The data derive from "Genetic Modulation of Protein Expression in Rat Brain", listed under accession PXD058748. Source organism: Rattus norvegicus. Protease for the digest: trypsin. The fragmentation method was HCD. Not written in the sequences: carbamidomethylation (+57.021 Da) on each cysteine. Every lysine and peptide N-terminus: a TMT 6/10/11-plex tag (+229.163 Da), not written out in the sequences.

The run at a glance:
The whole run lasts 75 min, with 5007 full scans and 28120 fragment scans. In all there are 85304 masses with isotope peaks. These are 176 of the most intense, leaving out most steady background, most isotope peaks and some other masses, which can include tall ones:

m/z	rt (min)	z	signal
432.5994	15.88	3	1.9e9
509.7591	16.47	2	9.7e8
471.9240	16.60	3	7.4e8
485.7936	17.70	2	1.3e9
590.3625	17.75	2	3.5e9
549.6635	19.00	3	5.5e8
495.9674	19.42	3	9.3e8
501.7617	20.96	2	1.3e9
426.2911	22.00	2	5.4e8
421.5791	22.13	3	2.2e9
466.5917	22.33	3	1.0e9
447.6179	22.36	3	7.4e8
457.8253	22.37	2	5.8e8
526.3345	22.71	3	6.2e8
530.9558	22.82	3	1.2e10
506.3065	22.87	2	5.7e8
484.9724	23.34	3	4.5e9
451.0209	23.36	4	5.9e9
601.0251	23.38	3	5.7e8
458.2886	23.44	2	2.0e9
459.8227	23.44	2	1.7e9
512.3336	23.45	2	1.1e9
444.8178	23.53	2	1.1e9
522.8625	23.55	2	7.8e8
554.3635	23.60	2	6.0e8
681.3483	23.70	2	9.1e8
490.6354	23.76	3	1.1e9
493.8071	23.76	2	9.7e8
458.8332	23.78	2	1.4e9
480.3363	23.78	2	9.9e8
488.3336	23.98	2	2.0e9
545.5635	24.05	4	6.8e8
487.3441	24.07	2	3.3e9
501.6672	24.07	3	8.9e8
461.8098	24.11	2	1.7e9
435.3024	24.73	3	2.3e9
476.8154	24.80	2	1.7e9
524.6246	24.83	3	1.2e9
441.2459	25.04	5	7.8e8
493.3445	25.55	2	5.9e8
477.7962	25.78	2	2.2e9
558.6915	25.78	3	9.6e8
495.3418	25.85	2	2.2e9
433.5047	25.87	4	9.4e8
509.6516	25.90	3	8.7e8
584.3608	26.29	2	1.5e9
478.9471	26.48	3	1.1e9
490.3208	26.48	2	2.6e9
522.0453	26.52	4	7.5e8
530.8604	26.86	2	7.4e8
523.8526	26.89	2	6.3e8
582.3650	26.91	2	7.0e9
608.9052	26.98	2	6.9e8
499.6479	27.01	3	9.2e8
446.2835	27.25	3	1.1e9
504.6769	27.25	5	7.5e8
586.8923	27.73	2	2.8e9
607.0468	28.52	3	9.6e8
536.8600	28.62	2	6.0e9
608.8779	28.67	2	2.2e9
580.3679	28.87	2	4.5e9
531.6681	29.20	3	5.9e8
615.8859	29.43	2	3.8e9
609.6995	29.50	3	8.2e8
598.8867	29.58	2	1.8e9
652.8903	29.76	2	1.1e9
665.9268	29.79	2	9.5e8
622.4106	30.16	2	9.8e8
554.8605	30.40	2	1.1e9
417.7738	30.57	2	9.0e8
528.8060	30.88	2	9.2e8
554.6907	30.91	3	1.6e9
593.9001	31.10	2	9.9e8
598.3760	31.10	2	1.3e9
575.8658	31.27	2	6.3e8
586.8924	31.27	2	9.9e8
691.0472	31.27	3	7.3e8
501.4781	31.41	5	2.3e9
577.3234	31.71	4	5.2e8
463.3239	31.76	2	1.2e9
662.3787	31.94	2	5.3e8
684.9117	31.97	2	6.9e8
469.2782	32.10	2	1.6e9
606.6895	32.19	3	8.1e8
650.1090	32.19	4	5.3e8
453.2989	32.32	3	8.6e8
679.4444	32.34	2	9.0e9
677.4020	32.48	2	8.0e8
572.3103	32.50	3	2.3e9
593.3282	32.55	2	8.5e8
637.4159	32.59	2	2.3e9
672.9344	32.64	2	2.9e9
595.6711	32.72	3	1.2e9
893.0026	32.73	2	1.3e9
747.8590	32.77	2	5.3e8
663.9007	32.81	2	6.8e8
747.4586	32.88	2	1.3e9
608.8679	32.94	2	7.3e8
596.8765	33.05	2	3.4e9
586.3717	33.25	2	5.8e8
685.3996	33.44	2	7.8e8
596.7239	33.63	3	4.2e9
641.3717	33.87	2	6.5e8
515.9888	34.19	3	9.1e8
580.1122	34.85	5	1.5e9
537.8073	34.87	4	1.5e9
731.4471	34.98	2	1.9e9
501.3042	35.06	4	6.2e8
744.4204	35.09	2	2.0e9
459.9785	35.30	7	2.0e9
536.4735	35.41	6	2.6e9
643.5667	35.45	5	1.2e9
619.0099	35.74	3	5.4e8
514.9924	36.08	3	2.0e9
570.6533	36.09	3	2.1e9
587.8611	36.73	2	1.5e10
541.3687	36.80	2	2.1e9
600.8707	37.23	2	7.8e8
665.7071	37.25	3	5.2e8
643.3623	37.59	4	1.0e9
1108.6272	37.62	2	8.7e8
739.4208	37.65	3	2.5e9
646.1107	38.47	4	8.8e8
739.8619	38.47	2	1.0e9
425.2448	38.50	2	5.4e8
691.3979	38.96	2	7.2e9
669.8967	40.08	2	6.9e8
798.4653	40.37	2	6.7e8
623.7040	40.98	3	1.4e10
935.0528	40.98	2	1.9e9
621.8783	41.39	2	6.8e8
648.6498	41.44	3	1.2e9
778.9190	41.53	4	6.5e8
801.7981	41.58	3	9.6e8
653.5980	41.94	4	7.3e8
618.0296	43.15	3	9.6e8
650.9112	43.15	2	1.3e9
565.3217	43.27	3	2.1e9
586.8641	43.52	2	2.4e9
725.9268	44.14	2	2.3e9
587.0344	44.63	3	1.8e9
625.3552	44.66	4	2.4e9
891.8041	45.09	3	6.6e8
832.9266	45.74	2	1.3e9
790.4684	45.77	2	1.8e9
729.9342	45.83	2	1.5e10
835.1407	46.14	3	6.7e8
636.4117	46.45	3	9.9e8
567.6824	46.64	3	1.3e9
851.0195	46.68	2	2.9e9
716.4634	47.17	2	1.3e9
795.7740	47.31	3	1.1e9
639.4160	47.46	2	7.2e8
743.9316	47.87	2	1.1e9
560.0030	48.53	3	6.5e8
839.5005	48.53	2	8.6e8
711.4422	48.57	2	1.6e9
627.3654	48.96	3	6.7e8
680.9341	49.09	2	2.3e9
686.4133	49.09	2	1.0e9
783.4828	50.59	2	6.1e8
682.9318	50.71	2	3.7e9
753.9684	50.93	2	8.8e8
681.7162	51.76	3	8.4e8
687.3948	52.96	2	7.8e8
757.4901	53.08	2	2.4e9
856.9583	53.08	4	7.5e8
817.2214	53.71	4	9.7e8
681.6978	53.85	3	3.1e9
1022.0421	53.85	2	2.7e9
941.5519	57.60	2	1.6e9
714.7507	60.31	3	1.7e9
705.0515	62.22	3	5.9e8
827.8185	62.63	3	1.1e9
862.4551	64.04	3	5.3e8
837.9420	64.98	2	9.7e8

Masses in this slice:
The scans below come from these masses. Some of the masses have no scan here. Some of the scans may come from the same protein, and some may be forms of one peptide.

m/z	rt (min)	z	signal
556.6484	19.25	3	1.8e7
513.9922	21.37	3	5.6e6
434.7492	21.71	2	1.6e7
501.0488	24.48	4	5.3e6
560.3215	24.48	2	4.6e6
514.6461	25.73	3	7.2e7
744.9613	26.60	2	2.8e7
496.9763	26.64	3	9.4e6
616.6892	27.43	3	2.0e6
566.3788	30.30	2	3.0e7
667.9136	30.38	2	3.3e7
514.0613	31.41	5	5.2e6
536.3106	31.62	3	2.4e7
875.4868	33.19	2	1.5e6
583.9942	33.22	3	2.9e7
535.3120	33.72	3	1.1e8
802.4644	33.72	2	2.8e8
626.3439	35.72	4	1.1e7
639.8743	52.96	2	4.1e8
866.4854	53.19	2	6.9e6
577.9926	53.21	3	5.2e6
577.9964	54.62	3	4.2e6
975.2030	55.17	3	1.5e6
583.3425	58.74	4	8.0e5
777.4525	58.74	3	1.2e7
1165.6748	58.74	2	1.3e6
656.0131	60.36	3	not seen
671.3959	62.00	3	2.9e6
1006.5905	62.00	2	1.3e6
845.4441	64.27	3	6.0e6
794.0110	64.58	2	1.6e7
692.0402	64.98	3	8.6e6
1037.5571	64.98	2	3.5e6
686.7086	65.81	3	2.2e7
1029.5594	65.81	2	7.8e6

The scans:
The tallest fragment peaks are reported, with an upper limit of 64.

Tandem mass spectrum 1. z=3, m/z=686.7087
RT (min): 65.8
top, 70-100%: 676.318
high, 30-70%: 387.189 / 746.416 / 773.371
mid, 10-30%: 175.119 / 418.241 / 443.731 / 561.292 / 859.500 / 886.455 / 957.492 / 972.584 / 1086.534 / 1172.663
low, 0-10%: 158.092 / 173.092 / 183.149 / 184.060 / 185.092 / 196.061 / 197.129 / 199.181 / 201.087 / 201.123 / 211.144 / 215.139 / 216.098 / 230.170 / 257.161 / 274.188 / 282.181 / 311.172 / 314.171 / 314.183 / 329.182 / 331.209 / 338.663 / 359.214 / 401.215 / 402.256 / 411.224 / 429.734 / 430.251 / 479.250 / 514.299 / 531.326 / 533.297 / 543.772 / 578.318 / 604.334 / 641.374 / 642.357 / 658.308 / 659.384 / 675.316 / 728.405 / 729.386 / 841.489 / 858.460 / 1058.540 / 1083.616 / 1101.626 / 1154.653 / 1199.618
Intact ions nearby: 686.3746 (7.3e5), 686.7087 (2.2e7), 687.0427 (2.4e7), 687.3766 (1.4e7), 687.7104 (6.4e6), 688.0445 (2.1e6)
Interpretation: EAMDPIAELLSQLSGVR (confident, 99%)
From: E3 ubiquitin-protein ligase KCMF1 (Kcmf1, A0A0G2JX46)
Assigned peaks:
676.32  b4
746.42  y7
773.37  b5
859.50  y8
1086.53  b8
886.46  b6
561.29  b3
1172.66  y11
418.24  y4
957.49  b7
972.58  y9
175.12  y1
531.33  y5
659.38  y6
1101.63  y10
201.09  internal-AE
430.25  b2
331.21  y3
858.46  a6
183.15  internal-PI-28
359.21  b1
216.10  internal-SQ
729.39  y7-17
401.22  y4-17
329.18  internal-LSQ
642.36  y6-17
1199.62  b9
578.32  y11-17^2
230.17  cleaved tag
1058.54  a8
658.31  b4-18
158.09  y1-17
728.41  y7-18
314.17  internal-IAE
841.49  y8-18
282.18  internal-PIA
173.09  internal-AE-28
533.30  a3
514.30  y5-17
311.17  internal-LSQ-18
314.18  y3-17
1154.65  y11-18
411.22  internal-PIAE
1083.62  y10-18
274.19  y2
257.16  y2-17
402.26  a2
211.14  internal-PI
201.12  internal-LS
641.37  y6-18

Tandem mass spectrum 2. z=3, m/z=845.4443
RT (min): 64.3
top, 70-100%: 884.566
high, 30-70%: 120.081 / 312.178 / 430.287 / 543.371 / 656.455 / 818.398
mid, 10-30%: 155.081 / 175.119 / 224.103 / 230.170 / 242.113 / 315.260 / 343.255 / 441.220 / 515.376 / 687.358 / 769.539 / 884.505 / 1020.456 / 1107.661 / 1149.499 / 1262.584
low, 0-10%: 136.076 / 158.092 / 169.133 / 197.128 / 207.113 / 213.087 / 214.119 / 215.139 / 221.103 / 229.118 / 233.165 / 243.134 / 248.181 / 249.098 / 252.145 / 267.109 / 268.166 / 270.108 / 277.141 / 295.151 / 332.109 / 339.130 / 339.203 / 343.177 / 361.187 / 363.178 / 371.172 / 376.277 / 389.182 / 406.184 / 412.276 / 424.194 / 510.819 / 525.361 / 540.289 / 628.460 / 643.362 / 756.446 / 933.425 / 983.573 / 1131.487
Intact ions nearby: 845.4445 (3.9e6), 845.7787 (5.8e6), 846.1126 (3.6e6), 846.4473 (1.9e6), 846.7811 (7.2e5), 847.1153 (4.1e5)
Interpretation: ISLLLDPGSFLESDMFVEHR (confident, 99%)
From: Propionyl-CoA carboxylase beta chain, mitochondrial (Pccb, P07633)
Assigned peaks:
884.57  b6
656.46  b4
543.37  b3
312.18  y2
120.08  imm. F
430.29  b2
818.40  y6
230.17  cleaved tag
769.54  b5
175.12  y1
1020.46  y8
1149.50  y9
224.10  internal-PGS-18
343.26  b1
242.11  internal-PGS
515.38  a3
155.08  internal-PG
1262.58  y10
1107.66  b9-18
315.26  a1
687.36  y5
441.22  y3
540.29  y4
295.15  y2-17
525.36  b3-18
933.43  y7
628.46  a4
229.12  internal-LD
412.28  b2-18
267.11  internal-EH
249.10  internal-EH-18
270.11  internal-DPG
424.19  y3-17
1131.49  y9-18
158.09  y1-17
332.11  internal-ESD
215.14  internal-LE-28
243.13  internal-LE
213.09  internal-DP
389.18  internal-PGSF

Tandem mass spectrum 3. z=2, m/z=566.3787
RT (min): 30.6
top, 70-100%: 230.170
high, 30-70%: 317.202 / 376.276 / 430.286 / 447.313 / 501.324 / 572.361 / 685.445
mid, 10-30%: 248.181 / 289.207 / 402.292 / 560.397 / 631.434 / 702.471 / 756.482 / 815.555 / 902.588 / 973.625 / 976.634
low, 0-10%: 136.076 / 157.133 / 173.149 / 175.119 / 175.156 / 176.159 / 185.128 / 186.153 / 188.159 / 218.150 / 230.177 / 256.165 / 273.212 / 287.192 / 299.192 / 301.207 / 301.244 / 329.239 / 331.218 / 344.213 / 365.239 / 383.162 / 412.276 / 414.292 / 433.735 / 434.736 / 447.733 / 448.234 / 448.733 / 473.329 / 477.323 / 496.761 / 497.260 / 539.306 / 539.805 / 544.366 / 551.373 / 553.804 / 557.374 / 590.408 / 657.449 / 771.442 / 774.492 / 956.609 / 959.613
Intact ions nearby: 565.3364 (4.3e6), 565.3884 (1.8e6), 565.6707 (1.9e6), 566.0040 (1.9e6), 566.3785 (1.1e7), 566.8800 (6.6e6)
Interpretation: SLAALAK (confident, 99%)
From: Large ribosomal subunit protein bL20m (Mrpl20, A6IUS6)
Assigned peaks:
230.17  cleaved tag
572.36  b4
501.32  b3
376.28  y1
317.20  b1
447.31  y2
685.45  b5
430.29  b2
560.40  y3
702.47  y5
631.43  y4
756.48  b6
402.29  a2
815.56  y6
289.21  a1
473.33  a3
544.37  a4
657.45  a5
557.37  precursor-18^2
412.28  b2-18
256.17  internal-LAA
185.13  internal-LA
157.13  internal-LA-28

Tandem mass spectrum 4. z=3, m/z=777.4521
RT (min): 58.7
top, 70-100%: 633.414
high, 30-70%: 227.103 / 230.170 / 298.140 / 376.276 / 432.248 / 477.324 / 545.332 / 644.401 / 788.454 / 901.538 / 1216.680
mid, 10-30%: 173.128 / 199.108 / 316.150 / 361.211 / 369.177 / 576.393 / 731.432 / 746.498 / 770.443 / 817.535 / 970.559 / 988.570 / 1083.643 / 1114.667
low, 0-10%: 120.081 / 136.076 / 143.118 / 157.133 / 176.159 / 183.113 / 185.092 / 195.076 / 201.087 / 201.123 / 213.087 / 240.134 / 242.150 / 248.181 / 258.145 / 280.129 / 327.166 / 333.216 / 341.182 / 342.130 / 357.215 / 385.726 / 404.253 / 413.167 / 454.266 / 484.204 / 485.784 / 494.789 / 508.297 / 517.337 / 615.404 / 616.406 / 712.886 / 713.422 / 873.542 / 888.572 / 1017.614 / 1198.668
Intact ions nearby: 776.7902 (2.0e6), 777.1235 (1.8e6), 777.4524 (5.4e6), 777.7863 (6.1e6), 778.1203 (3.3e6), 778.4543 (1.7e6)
Interpretation: MALVSGISLDPEAAIGVTK (confident, 99%)
From: Syntaxin 16 (Stx16, D3Z9R7)
Assigned peaks:
633.41  y4
545.33  b3
788.45  b6
477.32  y2
644.40  b4
227.10  internal-PE
230.17  cleaved tag
298.14  internal-PEA
1216.68  b10
376.28  y1
432.25  b2
901.54  b7
746.50  y5
731.43  b5
199.11  internal-PE-28
970.56  b8-18
576.39  y3
988.57  b8
361.21  b1
369.18  internal-PEAA
817.54  y6
770.44  b6-18
173.13  internal-IS-28
1114.67  y9
316.15  internal-SLD
1083.64  b9-18
201.12  internal-IS
342.13  internal-DPE
873.54  a7
888.57  y7
357.22  internal-LVSG
517.34  a3
213.09  internal-DP
616.41  a4
240.13  internal-SGI-18
413.17  internal-DPEA
333.22  a1
404.25  a2
185.09  internal-DP-28
713.42  b5-18
258.15  internal-SGI
1198.67  b10-18
183.11  internal-IS-18
1017.61  y8
615.40  y4-18
280.13  internal-PEA-18
201.09  internal-EA
242.15  internal-AIG

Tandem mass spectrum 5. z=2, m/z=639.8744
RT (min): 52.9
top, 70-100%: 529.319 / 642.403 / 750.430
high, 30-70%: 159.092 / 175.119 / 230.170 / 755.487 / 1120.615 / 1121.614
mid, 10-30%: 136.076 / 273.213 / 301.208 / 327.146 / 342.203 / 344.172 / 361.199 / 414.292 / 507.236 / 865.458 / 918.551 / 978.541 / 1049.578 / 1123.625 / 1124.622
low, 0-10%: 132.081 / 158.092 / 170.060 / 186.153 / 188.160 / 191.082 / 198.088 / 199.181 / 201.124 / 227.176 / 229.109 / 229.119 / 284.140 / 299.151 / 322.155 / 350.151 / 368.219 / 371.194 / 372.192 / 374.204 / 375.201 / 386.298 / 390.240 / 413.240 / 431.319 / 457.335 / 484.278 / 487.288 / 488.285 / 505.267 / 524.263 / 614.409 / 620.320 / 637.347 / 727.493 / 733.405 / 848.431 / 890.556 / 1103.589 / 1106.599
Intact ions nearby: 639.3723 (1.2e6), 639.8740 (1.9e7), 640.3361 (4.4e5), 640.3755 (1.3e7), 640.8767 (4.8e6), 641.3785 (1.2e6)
Interpretation: AIDLLYWR (confident, 99%)
From: Reticulon-1 (Rtn1, Q64548)
Assigned peaks:
529.32  b3
642.40  b4
750.43  y5
755.49  b5
175.12  y1
159.09  imm. W
230.17  cleaved tag
344.17  y2-17
301.21  b1
136.08  imm. Y
918.55  b6
273.21  a1
978.54  y7
865.46  y6
507.24  y3-17
414.29  b2
361.20  y2
342.20  internal-IDL
727.49  a5
322.16  internal-YW-28
158.09  y1-17
350.15  internal-YW
524.26  y3
890.56  a6
637.35  y4
386.30  a2
614.41  a4
229.12  internal-ID
848.43  y6-17
227.18  internal-LL
201.12  internal-ID-28
390.24  internal-LLY
199.18  internal-LL-28
620.32  y4-17
505.27  internal-DLLY
733.41  y5-17

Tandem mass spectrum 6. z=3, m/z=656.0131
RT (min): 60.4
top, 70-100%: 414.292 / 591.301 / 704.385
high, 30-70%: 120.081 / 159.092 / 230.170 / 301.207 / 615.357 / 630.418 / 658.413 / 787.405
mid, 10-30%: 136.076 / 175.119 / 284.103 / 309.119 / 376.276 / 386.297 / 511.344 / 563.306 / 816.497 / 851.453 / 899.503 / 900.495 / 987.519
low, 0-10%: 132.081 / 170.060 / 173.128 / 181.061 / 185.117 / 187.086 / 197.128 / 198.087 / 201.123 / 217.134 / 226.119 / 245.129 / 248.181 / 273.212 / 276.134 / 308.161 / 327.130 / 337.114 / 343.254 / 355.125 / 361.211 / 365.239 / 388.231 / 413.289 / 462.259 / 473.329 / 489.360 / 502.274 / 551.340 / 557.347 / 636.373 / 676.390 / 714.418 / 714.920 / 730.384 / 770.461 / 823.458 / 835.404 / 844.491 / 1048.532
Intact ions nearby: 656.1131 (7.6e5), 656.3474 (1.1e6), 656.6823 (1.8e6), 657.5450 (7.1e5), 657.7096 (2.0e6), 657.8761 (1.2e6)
Interpretation: MTELFQSLGDLNNVR (confident, 99%)
From: Utrophin (Utrn, G3V7L1)
Assigned peaks:
591.30  b3
704.39  b4
120.08  imm. F
787.41  y7
230.17  cleaved tag
615.36  y5
851.45  b5
987.52  y9
175.12  y1
900.50  y8
563.31  a3
462.26  b2
676.39  a4
730.38  y6
502.27  y4
1048.53  b7-18
361.21  b1
823.46  a5
388.23  y3

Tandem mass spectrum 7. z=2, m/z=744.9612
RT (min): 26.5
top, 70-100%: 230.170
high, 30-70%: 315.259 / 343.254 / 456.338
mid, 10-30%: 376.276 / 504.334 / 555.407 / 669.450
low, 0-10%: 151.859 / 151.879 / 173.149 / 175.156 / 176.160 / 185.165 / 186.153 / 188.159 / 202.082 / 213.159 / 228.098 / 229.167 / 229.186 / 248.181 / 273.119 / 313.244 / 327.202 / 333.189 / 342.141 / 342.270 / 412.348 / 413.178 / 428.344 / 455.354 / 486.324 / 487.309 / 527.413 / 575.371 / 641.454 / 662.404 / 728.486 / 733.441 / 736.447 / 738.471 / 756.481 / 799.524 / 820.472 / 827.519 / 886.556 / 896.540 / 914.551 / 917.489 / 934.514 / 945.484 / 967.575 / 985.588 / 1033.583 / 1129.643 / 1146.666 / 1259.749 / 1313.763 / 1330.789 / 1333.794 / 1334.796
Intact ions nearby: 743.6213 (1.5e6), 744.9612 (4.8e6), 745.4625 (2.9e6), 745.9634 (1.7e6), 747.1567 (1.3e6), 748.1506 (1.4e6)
Interpretation: ILVNSASAQK (confident, 99%)
From: CLIP-associating protein 2 (Clasp2, Q99JD4)
Assigned peaks:
230.17  cleaved tag
343.25  b1
456.34  b2
315.26  a1
376.28  y1
555.41  b3
504.33  y2
669.45  b4
662.40  y4
934.51  y7
575.37  y3
820.47  y6
914.55  b7
756.48  b5
428.34  a2
1033.58  y8
1146.67  y9
733.44  y5
827.52  b6
728.49  a5
527.41  a3
985.59  b8
487.31  y2-17
202.08  internal-NS
917.49  y7-17
886.56  a7
185.17  internal-LV-28
799.52  a6
641.45  a4
967.58  b8-18
213.16  internal-LV
738.47  b5-18
736.45  precursor-17^2
896.54  b7-18
327.20  internal-LVN
1129.64  y9-17
486.32  y2-18
273.12  internal-NSA

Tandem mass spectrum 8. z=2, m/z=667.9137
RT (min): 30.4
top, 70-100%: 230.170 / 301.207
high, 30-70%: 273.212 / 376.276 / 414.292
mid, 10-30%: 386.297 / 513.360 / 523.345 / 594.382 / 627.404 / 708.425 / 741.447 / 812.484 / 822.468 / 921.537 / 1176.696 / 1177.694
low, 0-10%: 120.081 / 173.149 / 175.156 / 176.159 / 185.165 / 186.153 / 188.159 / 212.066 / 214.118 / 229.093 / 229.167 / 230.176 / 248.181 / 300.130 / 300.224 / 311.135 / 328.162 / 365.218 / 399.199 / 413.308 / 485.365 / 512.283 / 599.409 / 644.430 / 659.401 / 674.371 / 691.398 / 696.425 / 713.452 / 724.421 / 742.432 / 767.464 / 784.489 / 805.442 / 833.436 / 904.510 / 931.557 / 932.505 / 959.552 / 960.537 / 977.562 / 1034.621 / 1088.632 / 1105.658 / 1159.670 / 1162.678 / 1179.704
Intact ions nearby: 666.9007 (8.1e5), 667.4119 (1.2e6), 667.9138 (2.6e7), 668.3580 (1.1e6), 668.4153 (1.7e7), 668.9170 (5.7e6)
Interpretation: AIVNNAFK (confident, 99%)
From: Acyl-coenzyme A thioesterase 11 (Acot11, F1LX28)
Assigned peaks:
230.17  cleaved tag
301.21  b1
414.29  b2
273.21  a1
376.28  y1
513.36  b3
523.35  y2
386.30  a2
741.45  b5
627.40  b4
822.47  y5
812.48  b6
594.38  y3
921.54  y6
708.43  y4
713.45  a5
1034.62  y7
659.40  precursor-17^2
485.37  a3
300.13  internal-NNA
784.49  a6
805.44  y5-17
959.55  b7
229.09  internal-NN
599.41  a4
691.40  y4-17
399.20  internal-VNNA
120.08  imm. F
214.12  internal-VN
328.16  internal-VNN
931.56  a7
904.51  y6-17
724.42  b5-17

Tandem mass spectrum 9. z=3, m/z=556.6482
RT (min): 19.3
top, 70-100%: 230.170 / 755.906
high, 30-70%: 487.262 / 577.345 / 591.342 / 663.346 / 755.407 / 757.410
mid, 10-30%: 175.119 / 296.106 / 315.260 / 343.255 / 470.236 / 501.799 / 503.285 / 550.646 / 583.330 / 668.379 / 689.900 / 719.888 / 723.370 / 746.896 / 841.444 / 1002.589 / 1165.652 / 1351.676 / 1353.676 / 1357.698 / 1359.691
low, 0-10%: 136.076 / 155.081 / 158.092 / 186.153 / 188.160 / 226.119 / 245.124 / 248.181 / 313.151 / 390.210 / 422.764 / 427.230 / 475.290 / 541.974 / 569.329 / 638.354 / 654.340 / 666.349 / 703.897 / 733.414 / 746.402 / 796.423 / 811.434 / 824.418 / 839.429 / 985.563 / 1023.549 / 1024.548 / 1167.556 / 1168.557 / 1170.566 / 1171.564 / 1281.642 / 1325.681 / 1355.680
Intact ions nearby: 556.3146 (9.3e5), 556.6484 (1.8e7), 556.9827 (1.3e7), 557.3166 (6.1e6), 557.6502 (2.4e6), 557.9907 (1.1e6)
Interpretation: ICYGTKPGASR (confident, 99%)
From: ELMO domain containing 1 (Elmod1, A0A8I6GJG9)
Assigned peaks:
230.17  cleaved tag
663.35  y10^2
591.34  b6^2
487.26  y5
175.12  y1
503.29  b2
343.26  b1
315.26  a1
550.65  precursor-18^3
470.24  y5-17
668.38  b8^2
1002.59  y8
583.33  y9^2
501.80  y8^2
723.37  b4
1165.65  y9
158.09  y1-17
824.42  b5
703.90  b9^2
136.08  imm. Y
666.35  b3
226.12  internal-PGA
1325.68  y10
155.08  internal-PG
638.35  a3
422.76  y6^2
245.12  y2-17
390.21  y4
796.42  a5
654.34  y10-18^2
313.15  internal-PGAS
475.29  a2
985.56  y8-17

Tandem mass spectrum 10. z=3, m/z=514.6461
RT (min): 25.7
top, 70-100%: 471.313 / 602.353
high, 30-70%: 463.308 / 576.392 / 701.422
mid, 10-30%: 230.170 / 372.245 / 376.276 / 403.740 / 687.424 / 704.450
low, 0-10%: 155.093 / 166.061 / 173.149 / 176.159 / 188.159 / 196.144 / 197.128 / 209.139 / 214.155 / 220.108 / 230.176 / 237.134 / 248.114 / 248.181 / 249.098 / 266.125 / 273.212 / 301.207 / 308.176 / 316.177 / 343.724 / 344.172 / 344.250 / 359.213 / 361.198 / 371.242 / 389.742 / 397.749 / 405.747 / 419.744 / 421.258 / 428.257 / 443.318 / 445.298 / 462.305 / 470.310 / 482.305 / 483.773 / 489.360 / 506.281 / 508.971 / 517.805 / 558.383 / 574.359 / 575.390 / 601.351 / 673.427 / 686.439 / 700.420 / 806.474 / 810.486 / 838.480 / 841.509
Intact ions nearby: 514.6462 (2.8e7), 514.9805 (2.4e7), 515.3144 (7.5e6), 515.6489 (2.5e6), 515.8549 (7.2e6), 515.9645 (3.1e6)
Interpretation: AAVMVHQLSK (confident, 99%)
From: Catenin beta-1 (Ctnnb1, Q9WU82)
Assigned peaks:
602.35  b4
471.31  b3
701.42  b5
463.31  y2
576.39  y3
372.25  b2
230.17  cleaved tag
704.45  y4
376.28  y1
687.42  y4-17
673.43  a5
443.32  a3
301.21  b1
266.13  internal-HQ
574.36  a4
419.74  b6^2
483.77  b7^2
841.51  y5
686.44  y4-18
344.25  a2
343.72  y4-18^2
273.21  a1
421.26  y5^2
838.48  b6
237.13  internal-VH
508.97  precursor-17^3
810.49  a6
445.30  y2-18
209.14  internal-VH-28
558.38  y3-18

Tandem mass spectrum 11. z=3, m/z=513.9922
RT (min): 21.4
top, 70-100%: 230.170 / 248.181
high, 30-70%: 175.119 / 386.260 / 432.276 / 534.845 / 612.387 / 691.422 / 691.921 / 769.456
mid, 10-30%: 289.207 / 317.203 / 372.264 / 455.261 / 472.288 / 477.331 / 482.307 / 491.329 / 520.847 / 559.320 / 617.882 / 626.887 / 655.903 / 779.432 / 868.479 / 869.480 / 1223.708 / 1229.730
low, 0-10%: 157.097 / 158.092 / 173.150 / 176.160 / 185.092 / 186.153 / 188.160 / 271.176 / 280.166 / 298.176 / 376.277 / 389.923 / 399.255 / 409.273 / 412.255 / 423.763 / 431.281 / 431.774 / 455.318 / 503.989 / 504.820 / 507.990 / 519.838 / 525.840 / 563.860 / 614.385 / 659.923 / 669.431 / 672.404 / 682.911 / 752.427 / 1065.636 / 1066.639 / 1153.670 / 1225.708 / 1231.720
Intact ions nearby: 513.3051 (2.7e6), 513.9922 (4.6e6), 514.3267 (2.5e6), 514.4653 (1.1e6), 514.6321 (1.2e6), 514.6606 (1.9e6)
Interpretation: SPKPLSPSLR (confident, 99%)
From: LIM domain and actin-binding protein 1 (Lima1, F1LR10)
Assigned peaks:
230.17  cleaved tag
612.39  y9^2
386.26  b3^2
769.46  y7
175.12  y1
534.85  b6^2
626.89  b8^2
491.33  b5^2
317.20  b1
289.21  a1
617.88  b8-18^2
455.26  y4-17
472.29  y4
559.32  y5
158.09  y1-17
525.84  b6-18^2
455.32  internal-PK
507.99  precursor-18^3
672.40  y6
563.86  y8^2
752.43  y7-17
298.18  internal-PLS
271.18  y2-17
280.17  y5^2
185.09  internal-SP
157.10  internal-SP-28

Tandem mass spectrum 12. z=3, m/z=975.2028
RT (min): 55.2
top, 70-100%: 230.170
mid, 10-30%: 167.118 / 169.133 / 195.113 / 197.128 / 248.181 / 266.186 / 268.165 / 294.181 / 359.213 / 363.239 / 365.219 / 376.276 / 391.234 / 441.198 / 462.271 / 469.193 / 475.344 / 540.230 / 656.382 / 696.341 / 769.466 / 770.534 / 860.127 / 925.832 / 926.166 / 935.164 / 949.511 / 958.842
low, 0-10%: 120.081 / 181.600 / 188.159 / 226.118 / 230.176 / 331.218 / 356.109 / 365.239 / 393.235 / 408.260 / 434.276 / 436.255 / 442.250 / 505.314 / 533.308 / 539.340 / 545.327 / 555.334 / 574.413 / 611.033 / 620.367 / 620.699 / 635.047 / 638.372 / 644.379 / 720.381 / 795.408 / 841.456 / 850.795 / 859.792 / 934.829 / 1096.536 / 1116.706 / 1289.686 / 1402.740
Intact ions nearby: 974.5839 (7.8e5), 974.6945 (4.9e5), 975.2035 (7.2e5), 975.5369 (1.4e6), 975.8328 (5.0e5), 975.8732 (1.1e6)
Interpretation: YSTDVSVDEVKALASLM[Oxidation]TYK (probable, 90%)
From: Glutamate dehydrogenase 1, mitochondrial (Glud1, P10860)
Assigned peaks:
230.17  cleaved tag
376.28  y1
696.34  b4
841.46  b11^2
1096.54  b8
539.34  y2
365.24  a1
795.41  b5
393.24  b1

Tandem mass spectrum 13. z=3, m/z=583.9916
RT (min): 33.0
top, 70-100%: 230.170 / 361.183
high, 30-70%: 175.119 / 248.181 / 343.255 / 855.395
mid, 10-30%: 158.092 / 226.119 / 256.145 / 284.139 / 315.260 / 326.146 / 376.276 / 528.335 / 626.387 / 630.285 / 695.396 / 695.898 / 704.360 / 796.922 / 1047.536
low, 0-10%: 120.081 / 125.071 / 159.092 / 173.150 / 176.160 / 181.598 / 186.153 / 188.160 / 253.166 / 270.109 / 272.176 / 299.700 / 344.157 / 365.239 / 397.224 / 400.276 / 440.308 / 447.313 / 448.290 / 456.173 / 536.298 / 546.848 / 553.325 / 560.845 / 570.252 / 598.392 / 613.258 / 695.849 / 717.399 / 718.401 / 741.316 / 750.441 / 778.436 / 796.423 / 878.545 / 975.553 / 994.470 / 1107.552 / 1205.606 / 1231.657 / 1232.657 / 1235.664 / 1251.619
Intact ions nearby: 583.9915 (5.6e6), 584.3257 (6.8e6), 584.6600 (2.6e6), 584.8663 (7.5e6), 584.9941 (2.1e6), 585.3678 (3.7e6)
Interpretation: LPWIRPQPGDGER (confident, 99%)
From: Acyl-coenzyme A thioesterase 11 (Acot11, F1LX28)
Assigned peaks:
230.17  cleaved tag
361.18  y3
343.26  b1
175.12  y1
855.40  y8
626.39  b3
315.26  a1
704.36  y12^2
630.29  y6
284.14  internal-PW
256.15  internal-PW-28
158.09  y1-17
695.90  b10^2 13C
695.40  b10^2
226.12  internal-PQ
598.39  a3
560.85  b7^2
553.33  internal-PWIR
878.55  b5-17
695.85  y12-17^2
456.17  internal-PGDGE
448.29  b5^2
270.11  internal-PGD
613.26  y6-17
440.31  b2
1107.55  y10-17
159.09  imm. W
994.47  y9-17
397.22  internal-PWI
344.16  y3-17
741.32  y7-17
778.44  internal-PWIRPQ

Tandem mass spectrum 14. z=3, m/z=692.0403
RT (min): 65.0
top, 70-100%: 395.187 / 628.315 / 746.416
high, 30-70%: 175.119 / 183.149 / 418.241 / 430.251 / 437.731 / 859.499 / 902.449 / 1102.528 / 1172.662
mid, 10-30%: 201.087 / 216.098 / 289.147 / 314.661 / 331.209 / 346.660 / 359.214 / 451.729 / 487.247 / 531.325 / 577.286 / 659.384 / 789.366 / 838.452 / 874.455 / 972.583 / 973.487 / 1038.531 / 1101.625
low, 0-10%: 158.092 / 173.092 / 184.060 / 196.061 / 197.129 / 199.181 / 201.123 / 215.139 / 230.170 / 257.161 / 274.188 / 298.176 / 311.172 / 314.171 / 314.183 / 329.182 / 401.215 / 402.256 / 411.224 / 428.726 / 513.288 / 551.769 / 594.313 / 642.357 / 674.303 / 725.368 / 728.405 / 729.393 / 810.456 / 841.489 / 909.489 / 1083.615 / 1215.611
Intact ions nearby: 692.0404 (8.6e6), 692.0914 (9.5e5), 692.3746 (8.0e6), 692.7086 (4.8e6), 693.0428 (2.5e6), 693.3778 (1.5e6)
Compared with scan 1, the neutral mass is about 15.99 Da heavier. The peaks in common include scan 1's y4, y5, y6, y7, y8, y9, y10 and y11. Shifted by that mass: scan 1's b3 to 577.29, b5 to 789.37, b6 to 902.45, b7 to 973.49, b8 to 1102.53.
Interpretation: EAM[Oxidation]DPIAELLSQLSGVR (confident, 99%)
From: E3 ubiquitin-protein ligase KCMF1 (Kcmf1, A0A0G2JX46)
Assigned peaks:
746.42  y7
628.32  b4-64
859.50  y8
902.45  b6
1102.53  b8
430.25  b2
418.24  y4
1172.66  y11
175.12  y1
789.37  b5
531.33  y5
577.29  b3
972.58  y9
659.38  y6
201.09  internal-AE
1101.63  y10
331.21  y3
973.49  b7
1038.53  b8-64
216.10  internal-SQ
359.21  b1
838.45  b6-64
874.46  a6
401.22  y4-17
329.18  internal-LSQ
725.37  b5-64
230.17  cleaved tag
158.09  y1-17
513.29  b3-64
314.17  internal-IAE
173.09  internal-AE-28
642.36  y6-17
909.49  b7-64
728.41  y7-18
841.49  y8-18
729.39  y7-17
1215.61  b9
314.18  y3-17
311.17  internal-LSQ-18
674.30  b4-18
411.22  internal-PIAE
1083.62  y10-18
257.16  y2-17
274.19  y2
201.12  internal-LS
402.26  a2

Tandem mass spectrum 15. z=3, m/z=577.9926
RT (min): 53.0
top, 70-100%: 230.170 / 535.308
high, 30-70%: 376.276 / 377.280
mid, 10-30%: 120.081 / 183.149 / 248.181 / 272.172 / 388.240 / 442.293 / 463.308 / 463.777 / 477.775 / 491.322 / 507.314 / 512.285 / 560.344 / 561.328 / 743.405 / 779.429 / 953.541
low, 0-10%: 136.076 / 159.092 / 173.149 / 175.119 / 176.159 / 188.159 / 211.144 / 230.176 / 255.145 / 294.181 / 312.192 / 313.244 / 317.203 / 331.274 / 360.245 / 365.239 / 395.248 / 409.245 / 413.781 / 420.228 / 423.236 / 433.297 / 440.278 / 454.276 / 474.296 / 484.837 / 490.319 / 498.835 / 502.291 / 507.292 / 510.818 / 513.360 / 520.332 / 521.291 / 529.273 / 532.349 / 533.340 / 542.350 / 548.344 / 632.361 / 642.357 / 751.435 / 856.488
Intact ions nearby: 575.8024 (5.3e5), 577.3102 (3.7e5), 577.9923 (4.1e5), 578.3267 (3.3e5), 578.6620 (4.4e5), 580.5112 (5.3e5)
Interpretation: SAFPFPITLQEPR (confident, 99%)
From: Vinexin (Sorbs3, A6HTJ5)
Assigned peaks:
230.17  cleaved tag
535.31  b3
743.41  y6
388.24  b2
953.54  y8
272.17  y2
779.43  b5
507.31  a3
120.08  imm. F
751.44  a5
255.15  y2-17
856.49  y7
642.36  y5
175.12  y1
529.27  y4
317.20  b1
632.36  b4
360.25  a2
312.19  internal-PIT
294.18  internal-PIT-18

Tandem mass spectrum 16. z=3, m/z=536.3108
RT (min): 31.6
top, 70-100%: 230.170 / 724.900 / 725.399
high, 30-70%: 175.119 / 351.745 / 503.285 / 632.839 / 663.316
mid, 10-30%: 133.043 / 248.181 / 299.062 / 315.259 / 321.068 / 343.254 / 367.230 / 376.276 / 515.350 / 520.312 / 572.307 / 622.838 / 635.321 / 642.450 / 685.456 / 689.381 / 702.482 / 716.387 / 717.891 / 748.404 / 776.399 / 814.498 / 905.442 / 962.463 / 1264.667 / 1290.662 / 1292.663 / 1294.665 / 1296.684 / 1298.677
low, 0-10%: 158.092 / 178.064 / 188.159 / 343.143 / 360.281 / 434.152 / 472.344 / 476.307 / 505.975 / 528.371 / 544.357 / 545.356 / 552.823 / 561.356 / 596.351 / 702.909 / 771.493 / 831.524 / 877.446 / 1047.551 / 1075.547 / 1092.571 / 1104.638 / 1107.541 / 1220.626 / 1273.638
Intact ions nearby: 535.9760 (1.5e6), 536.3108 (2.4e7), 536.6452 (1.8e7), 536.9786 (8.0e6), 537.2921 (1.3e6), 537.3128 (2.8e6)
Interpretation: ICCLEGLKR (confident, 99%)
From: Voltage-dependent calcium channel gamma-8 subunit (Cacng8, Q8VHW5)
Assigned peaks:
230.17  cleaved tag
632.84  y8^2
351.75  y4^2
663.32  b3
175.12  y1
503.29  b2
685.46  y4-17
343.25  b1
905.44  b5
635.32  a3
776.40  b4
962.46  b6
515.35  y2-17
315.26  a1
133.04  imm. C(cam)
702.48  y4
814.50  y5-17
748.40  a4
321.07  internal-CC
1264.67  y8
1075.55  b7
1104.64  y7
831.52  y5
528.37  internal-GLK
434.15  internal-CCL
877.45  a5
552.82  y7^2
158.09  y1-17
1047.55  a7

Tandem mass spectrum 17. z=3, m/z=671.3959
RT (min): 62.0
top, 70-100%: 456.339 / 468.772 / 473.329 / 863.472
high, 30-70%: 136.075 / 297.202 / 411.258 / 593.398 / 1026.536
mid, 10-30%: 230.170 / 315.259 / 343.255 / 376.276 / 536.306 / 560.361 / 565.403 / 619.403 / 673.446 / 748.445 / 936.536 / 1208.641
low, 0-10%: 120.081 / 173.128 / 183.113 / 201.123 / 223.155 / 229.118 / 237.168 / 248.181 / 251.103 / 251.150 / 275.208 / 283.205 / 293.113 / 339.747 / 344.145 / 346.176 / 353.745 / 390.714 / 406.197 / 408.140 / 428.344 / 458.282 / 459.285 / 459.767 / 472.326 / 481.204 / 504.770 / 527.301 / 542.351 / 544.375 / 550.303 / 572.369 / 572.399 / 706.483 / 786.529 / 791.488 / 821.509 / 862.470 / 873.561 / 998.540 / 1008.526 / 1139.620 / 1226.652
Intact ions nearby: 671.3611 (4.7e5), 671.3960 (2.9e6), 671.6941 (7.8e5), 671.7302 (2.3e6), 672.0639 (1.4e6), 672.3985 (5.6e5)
Interpretation: IIYEDYISILSPK (confident, 99%)
From: Regulator of G-protein signaling 20 (Rgs20, A0A8I6GBE3)
Assigned peaks:
473.33  y2
863.47  b5
456.34  b2
411.26  internal-ILSP
136.08  imm. Y
1026.54  b6
376.28  y1
343.26  b1
560.36  y3
230.17  cleaved tag
1208.64  b8-18
673.45  y4
619.40  b3
748.45  b4
315.26  a1
998.54  a6
173.13  internal-IS-28
237.17  y2^2
873.56  y6
201.12  internal-IS
1139.62  b7
1226.65  b8
428.34  a2
408.14  internal-YED
542.35  y3-18
293.11  internal-YE
406.20  internal-IYE
183.11  internal-IS-18
786.53  y5
1008.53  b6-18

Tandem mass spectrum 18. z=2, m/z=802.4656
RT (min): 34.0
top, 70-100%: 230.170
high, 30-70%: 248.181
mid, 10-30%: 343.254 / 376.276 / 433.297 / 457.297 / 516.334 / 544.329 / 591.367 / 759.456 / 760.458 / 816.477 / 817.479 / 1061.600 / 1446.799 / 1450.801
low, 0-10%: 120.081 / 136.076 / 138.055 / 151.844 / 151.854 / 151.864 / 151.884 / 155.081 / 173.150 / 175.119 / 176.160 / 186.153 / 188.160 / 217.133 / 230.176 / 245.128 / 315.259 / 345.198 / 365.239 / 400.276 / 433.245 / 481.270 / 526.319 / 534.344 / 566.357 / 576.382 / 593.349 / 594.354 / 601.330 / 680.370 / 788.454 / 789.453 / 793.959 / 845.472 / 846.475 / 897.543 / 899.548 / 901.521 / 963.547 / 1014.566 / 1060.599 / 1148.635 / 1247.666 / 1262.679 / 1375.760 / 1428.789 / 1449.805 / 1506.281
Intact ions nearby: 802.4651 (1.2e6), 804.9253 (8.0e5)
Interpretation: LGGSPFGPAGTGK (confident, 99%)
From: Cytoplasmic dynein 1 heavy chain 1 (Dync1h1, P38650)
Assigned peaks:
230.17  cleaved tag
544.33  b4
516.33  y3-18
457.30  b3
433.30  y2
760.46  a6
376.28  y1
759.46  y6
343.25  b1
591.37  y4
817.48  a7
816.48  y7
315.26  a1
1060.60  y9
400.28  b2
845.47  b7
534.34  y3
526.32  b4-18
788.45  b6
120.08  imm. F
963.55  y8

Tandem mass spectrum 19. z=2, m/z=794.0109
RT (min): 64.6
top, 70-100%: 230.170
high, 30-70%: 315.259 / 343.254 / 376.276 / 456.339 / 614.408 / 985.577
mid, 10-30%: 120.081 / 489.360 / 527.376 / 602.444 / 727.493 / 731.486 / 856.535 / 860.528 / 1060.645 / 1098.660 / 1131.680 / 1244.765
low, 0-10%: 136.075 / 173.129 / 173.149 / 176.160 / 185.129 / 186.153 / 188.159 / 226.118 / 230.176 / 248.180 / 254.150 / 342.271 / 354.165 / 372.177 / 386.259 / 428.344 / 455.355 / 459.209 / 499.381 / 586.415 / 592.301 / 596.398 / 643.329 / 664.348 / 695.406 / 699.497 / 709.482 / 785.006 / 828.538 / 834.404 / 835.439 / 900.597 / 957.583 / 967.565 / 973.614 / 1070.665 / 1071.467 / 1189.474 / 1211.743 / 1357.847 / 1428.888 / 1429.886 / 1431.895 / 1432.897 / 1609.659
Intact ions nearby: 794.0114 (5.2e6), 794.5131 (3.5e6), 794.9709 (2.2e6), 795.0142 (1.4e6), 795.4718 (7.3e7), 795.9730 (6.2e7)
Interpretation: LLASLEELIK (confident, 99%)
From: Utrophin (Utrn, G3V7L1)
Assigned peaks:
230.17  cleaved tag
343.25  b1
376.28  y1
456.34  b2
315.26  a1
985.58  b7
614.41  b4
856.54  b6
527.38  b3
489.36  y2
1098.66  b8
602.44  y3
731.49  y4
1131.68  y8
1060.65  y7
1244.77  y9
727.49  b5
860.53  y5
973.61  y6
428.34  a2
596.40  b4-18
372.18  internal-LEE
699.50  a5
1211.74  b9
709.48  b5-18
957.58  a7
459.21  internal-SLEE
586.42  a4
1070.67  a8
499.38  a3
828.54  a6
185.13  internal-LA
785.01  precursor-18^2
967.57  b7-18
354.17  internal-LEE-18

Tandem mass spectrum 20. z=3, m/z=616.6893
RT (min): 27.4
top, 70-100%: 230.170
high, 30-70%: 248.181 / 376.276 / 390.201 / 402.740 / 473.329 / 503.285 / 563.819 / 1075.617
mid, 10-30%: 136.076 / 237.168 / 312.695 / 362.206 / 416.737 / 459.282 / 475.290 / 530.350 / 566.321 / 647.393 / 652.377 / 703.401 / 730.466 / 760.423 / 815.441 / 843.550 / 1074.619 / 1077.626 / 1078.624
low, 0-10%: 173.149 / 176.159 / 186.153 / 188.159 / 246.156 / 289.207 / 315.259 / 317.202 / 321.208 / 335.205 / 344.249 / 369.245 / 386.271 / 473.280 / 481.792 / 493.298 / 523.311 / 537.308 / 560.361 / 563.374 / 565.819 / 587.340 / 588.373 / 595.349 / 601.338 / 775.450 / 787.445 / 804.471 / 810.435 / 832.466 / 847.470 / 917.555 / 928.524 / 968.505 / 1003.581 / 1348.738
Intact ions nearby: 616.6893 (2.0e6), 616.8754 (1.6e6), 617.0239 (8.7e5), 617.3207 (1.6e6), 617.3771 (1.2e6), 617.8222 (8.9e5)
Interpretation: RPWYIQGASSPK (confident, 99%)
From: Voltage-dependent calcium channel subunit alpha-2/delta-2 (Cacna2d2, Q8CFG6)
Assigned peaks:
230.17  cleaved tag
473.33  y2
376.28  y1
652.38  b3-17
416.74  b4^2
136.08  imm. Y
815.44  b4-17
647.39  y4
237.17  y2^2
566.32  b7^2 13C
565.82  b7^2
537.31  b6^2
832.47  b4
386.27  b1
804.47  a4
775.45  y6
560.36  y3
335.21  b3^2
473.28  b5^2
601.34  b8^2
928.52  b5-17

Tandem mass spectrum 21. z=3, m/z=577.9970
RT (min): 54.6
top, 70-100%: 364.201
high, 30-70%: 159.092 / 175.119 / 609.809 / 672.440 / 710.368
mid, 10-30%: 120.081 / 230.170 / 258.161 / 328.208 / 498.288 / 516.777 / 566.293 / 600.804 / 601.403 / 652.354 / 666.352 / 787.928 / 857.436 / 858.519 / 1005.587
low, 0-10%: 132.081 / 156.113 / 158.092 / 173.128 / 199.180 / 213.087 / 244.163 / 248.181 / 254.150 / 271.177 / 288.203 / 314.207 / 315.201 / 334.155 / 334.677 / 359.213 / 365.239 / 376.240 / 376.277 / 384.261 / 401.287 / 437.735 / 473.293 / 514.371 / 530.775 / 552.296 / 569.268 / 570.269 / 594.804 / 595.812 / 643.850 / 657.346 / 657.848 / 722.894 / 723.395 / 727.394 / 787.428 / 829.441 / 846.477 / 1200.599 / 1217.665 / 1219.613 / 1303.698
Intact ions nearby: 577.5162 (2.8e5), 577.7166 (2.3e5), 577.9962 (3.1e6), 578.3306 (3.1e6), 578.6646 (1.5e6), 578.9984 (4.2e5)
Interpretation: ERPDFWASLLLR (confident, 99%)
From: Leucine rich repeat containing 75A (Lrrc75a, A0ABK0MAP6)
Assigned peaks:
364.20  b4^2
609.81  b8^2
175.12  y1
159.09  imm. W
672.44  y6
710.37  b4-17
328.21  y6-17^2
1005.59  y8
600.80  b8-18^2
601.40  y5
498.29  b2-17
666.35  b9^2
120.08  imm. F
566.29  b7^2
858.52  y7
857.44  b5-17
230.17  cleaved tag
258.16  b2^2
271.18  y2-17
158.09  y1-17
1217.67  y10
657.85  b9-18^2 13C
657.35  b9-18^2
401.29  y3
723.40  b10^2 13C
727.39  b4
514.37  y4
530.78  b6^2
722.89  b10^2
359.21  b1
213.09  internal-PD
437.74  b5^2
552.30  y9-17^2
384.26  y3-17
288.20  y2
1200.60  b8-18
334.16  internal-FW
314.21  internal-SLL

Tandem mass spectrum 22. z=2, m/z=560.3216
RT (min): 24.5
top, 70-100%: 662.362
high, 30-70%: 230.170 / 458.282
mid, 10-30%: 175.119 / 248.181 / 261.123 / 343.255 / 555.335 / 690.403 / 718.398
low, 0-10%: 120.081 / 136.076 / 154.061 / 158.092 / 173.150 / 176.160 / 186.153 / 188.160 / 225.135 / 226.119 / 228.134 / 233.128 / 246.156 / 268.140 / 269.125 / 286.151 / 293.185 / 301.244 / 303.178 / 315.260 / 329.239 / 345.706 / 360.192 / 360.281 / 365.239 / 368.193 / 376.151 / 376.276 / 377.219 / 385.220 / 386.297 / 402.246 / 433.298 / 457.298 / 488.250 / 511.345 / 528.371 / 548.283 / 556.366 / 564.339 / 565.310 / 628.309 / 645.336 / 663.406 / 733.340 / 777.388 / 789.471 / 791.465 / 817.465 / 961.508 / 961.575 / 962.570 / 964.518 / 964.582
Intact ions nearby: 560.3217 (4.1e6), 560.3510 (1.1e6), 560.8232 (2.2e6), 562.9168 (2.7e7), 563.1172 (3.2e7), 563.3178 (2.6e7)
Interpretation: LDPYVQR (confident, 99%)
From: Cytoplasmic dynein 1 heavy chain 1 (Dync1h1, P38650)
Assigned peaks:
662.36  y5
458.28  b2
230.17  cleaved tag
718.40  b4
175.12  y1
690.40  a4
555.34  b3
343.26  b1
261.12  internal-PY
136.08  imm. Y
286.15  y2-17
233.13  internal-PY-28
645.34  y5-17
315.26  a1
360.19  internal-PYV
817.47  b5
158.09  y1-17
789.47  a5
385.22  y3-17
228.13  internal-VQ
303.18  y2
376.15  internal-DPY
488.25  internal-PYVQ
402.25  y3
777.39  y6
565.31  y4
548.28  y4-17

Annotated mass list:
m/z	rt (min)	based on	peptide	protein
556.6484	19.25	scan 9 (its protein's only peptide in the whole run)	ICYGTKPGASR	Elmod1 (rests on one peptide)
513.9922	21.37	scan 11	SPKPLSPSLR	Lima1
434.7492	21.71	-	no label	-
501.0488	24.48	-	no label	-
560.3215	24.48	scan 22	LDPYVQR	Dync1h1
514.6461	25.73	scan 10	AAVMVHQLSK	Ctnnb1
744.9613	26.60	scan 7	ILVNSASAQK	Clasp2
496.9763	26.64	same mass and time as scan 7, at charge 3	ILVNSASAQK	Clasp2
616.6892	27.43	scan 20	RPWYIQGASSPK	Cacna2d2
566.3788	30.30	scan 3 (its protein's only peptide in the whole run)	SLAALAK	Mrpl20 (rests on one peptide)
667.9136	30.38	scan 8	AIVNNAFK	Acot11
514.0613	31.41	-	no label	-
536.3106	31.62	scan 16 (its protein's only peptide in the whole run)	ICCLEGLKR	Cacng8 (rests on one peptide)
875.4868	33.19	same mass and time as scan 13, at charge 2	LPWIRPQPGDGER	Acot11
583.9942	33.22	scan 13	LPWIRPQPGDGER	Acot11
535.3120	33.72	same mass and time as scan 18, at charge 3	LGGSPFGPAGTGK	Dync1h1
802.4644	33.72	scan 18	LGGSPFGPAGTGK	Dync1h1
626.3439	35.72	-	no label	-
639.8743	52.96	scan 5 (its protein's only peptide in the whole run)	AIDLLYWR	Rtn1 (rests on one peptide)
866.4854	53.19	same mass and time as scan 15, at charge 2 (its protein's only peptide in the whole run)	SAFPFPITLQEPR	Sorbs3 (rests on one peptide)
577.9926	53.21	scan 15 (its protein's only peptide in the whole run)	SAFPFPITLQEPR	Sorbs3 (rests on one peptide)
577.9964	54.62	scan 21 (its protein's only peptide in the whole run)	ERPDFWASLLLR	Lrrc75a (rests on one peptide)
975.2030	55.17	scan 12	YSTDVSVDEVKALASLM[Oxidation]TYK	Glud1
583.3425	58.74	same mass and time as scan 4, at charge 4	MALVSGISLDPEAAIGVTK	Stx16
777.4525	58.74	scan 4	MALVSGISLDPEAAIGVTK	Stx16
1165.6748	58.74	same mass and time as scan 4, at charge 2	MALVSGISLDPEAAIGVTK	Stx16
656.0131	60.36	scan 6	MTELFQSLGDLNNVR	Utrn
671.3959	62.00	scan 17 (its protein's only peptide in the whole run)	IIYEDYISILSPK	Rgs20 (rests on one peptide)
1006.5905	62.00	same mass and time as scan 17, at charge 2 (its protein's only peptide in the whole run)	IIYEDYISILSPK	Rgs20 (rests on one peptide)
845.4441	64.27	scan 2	ISLLLDPGSFLESDMFVEHR	Pccb
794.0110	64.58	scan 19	LLASLEELIK	Utrn
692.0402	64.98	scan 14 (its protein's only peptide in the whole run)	EAM[Oxidation]DPIAELLSQLSGVR	Kcmf1 (rests on one peptide)
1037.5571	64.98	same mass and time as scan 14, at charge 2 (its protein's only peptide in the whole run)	EAM[Oxidation]DPIAELLSQLSGVR	Kcmf1 (rests on one peptide)
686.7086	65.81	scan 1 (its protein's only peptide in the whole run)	EAMDPIAELLSQLSGVR	Kcmf1 (rests on one peptide)
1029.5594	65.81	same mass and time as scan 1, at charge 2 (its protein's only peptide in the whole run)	EAMDPIAELLSQLSGVR	Kcmf1 (rests on one peptide)

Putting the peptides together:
- Scans 6 and 19: 2 peptides of Utrophin (Utrn, G3V7L1). These scans cover residues 2551-2560 and 2832-2846 of its 3419 residues.
- Scans 8 and 13: 2 peptides of Acyl-coenzyme A thioesterase 11 (Acot11, F1LX28). These scans cover residues 287-294 and 336-348 of its 594 residues.
- Scans 18 and 22: 2 peptides of Cytoplasmic dynein 1 heavy chain 1 (Dync1h1, P38650). These scans cover residues 827-833 and 1898-1910 of its 4644 residues.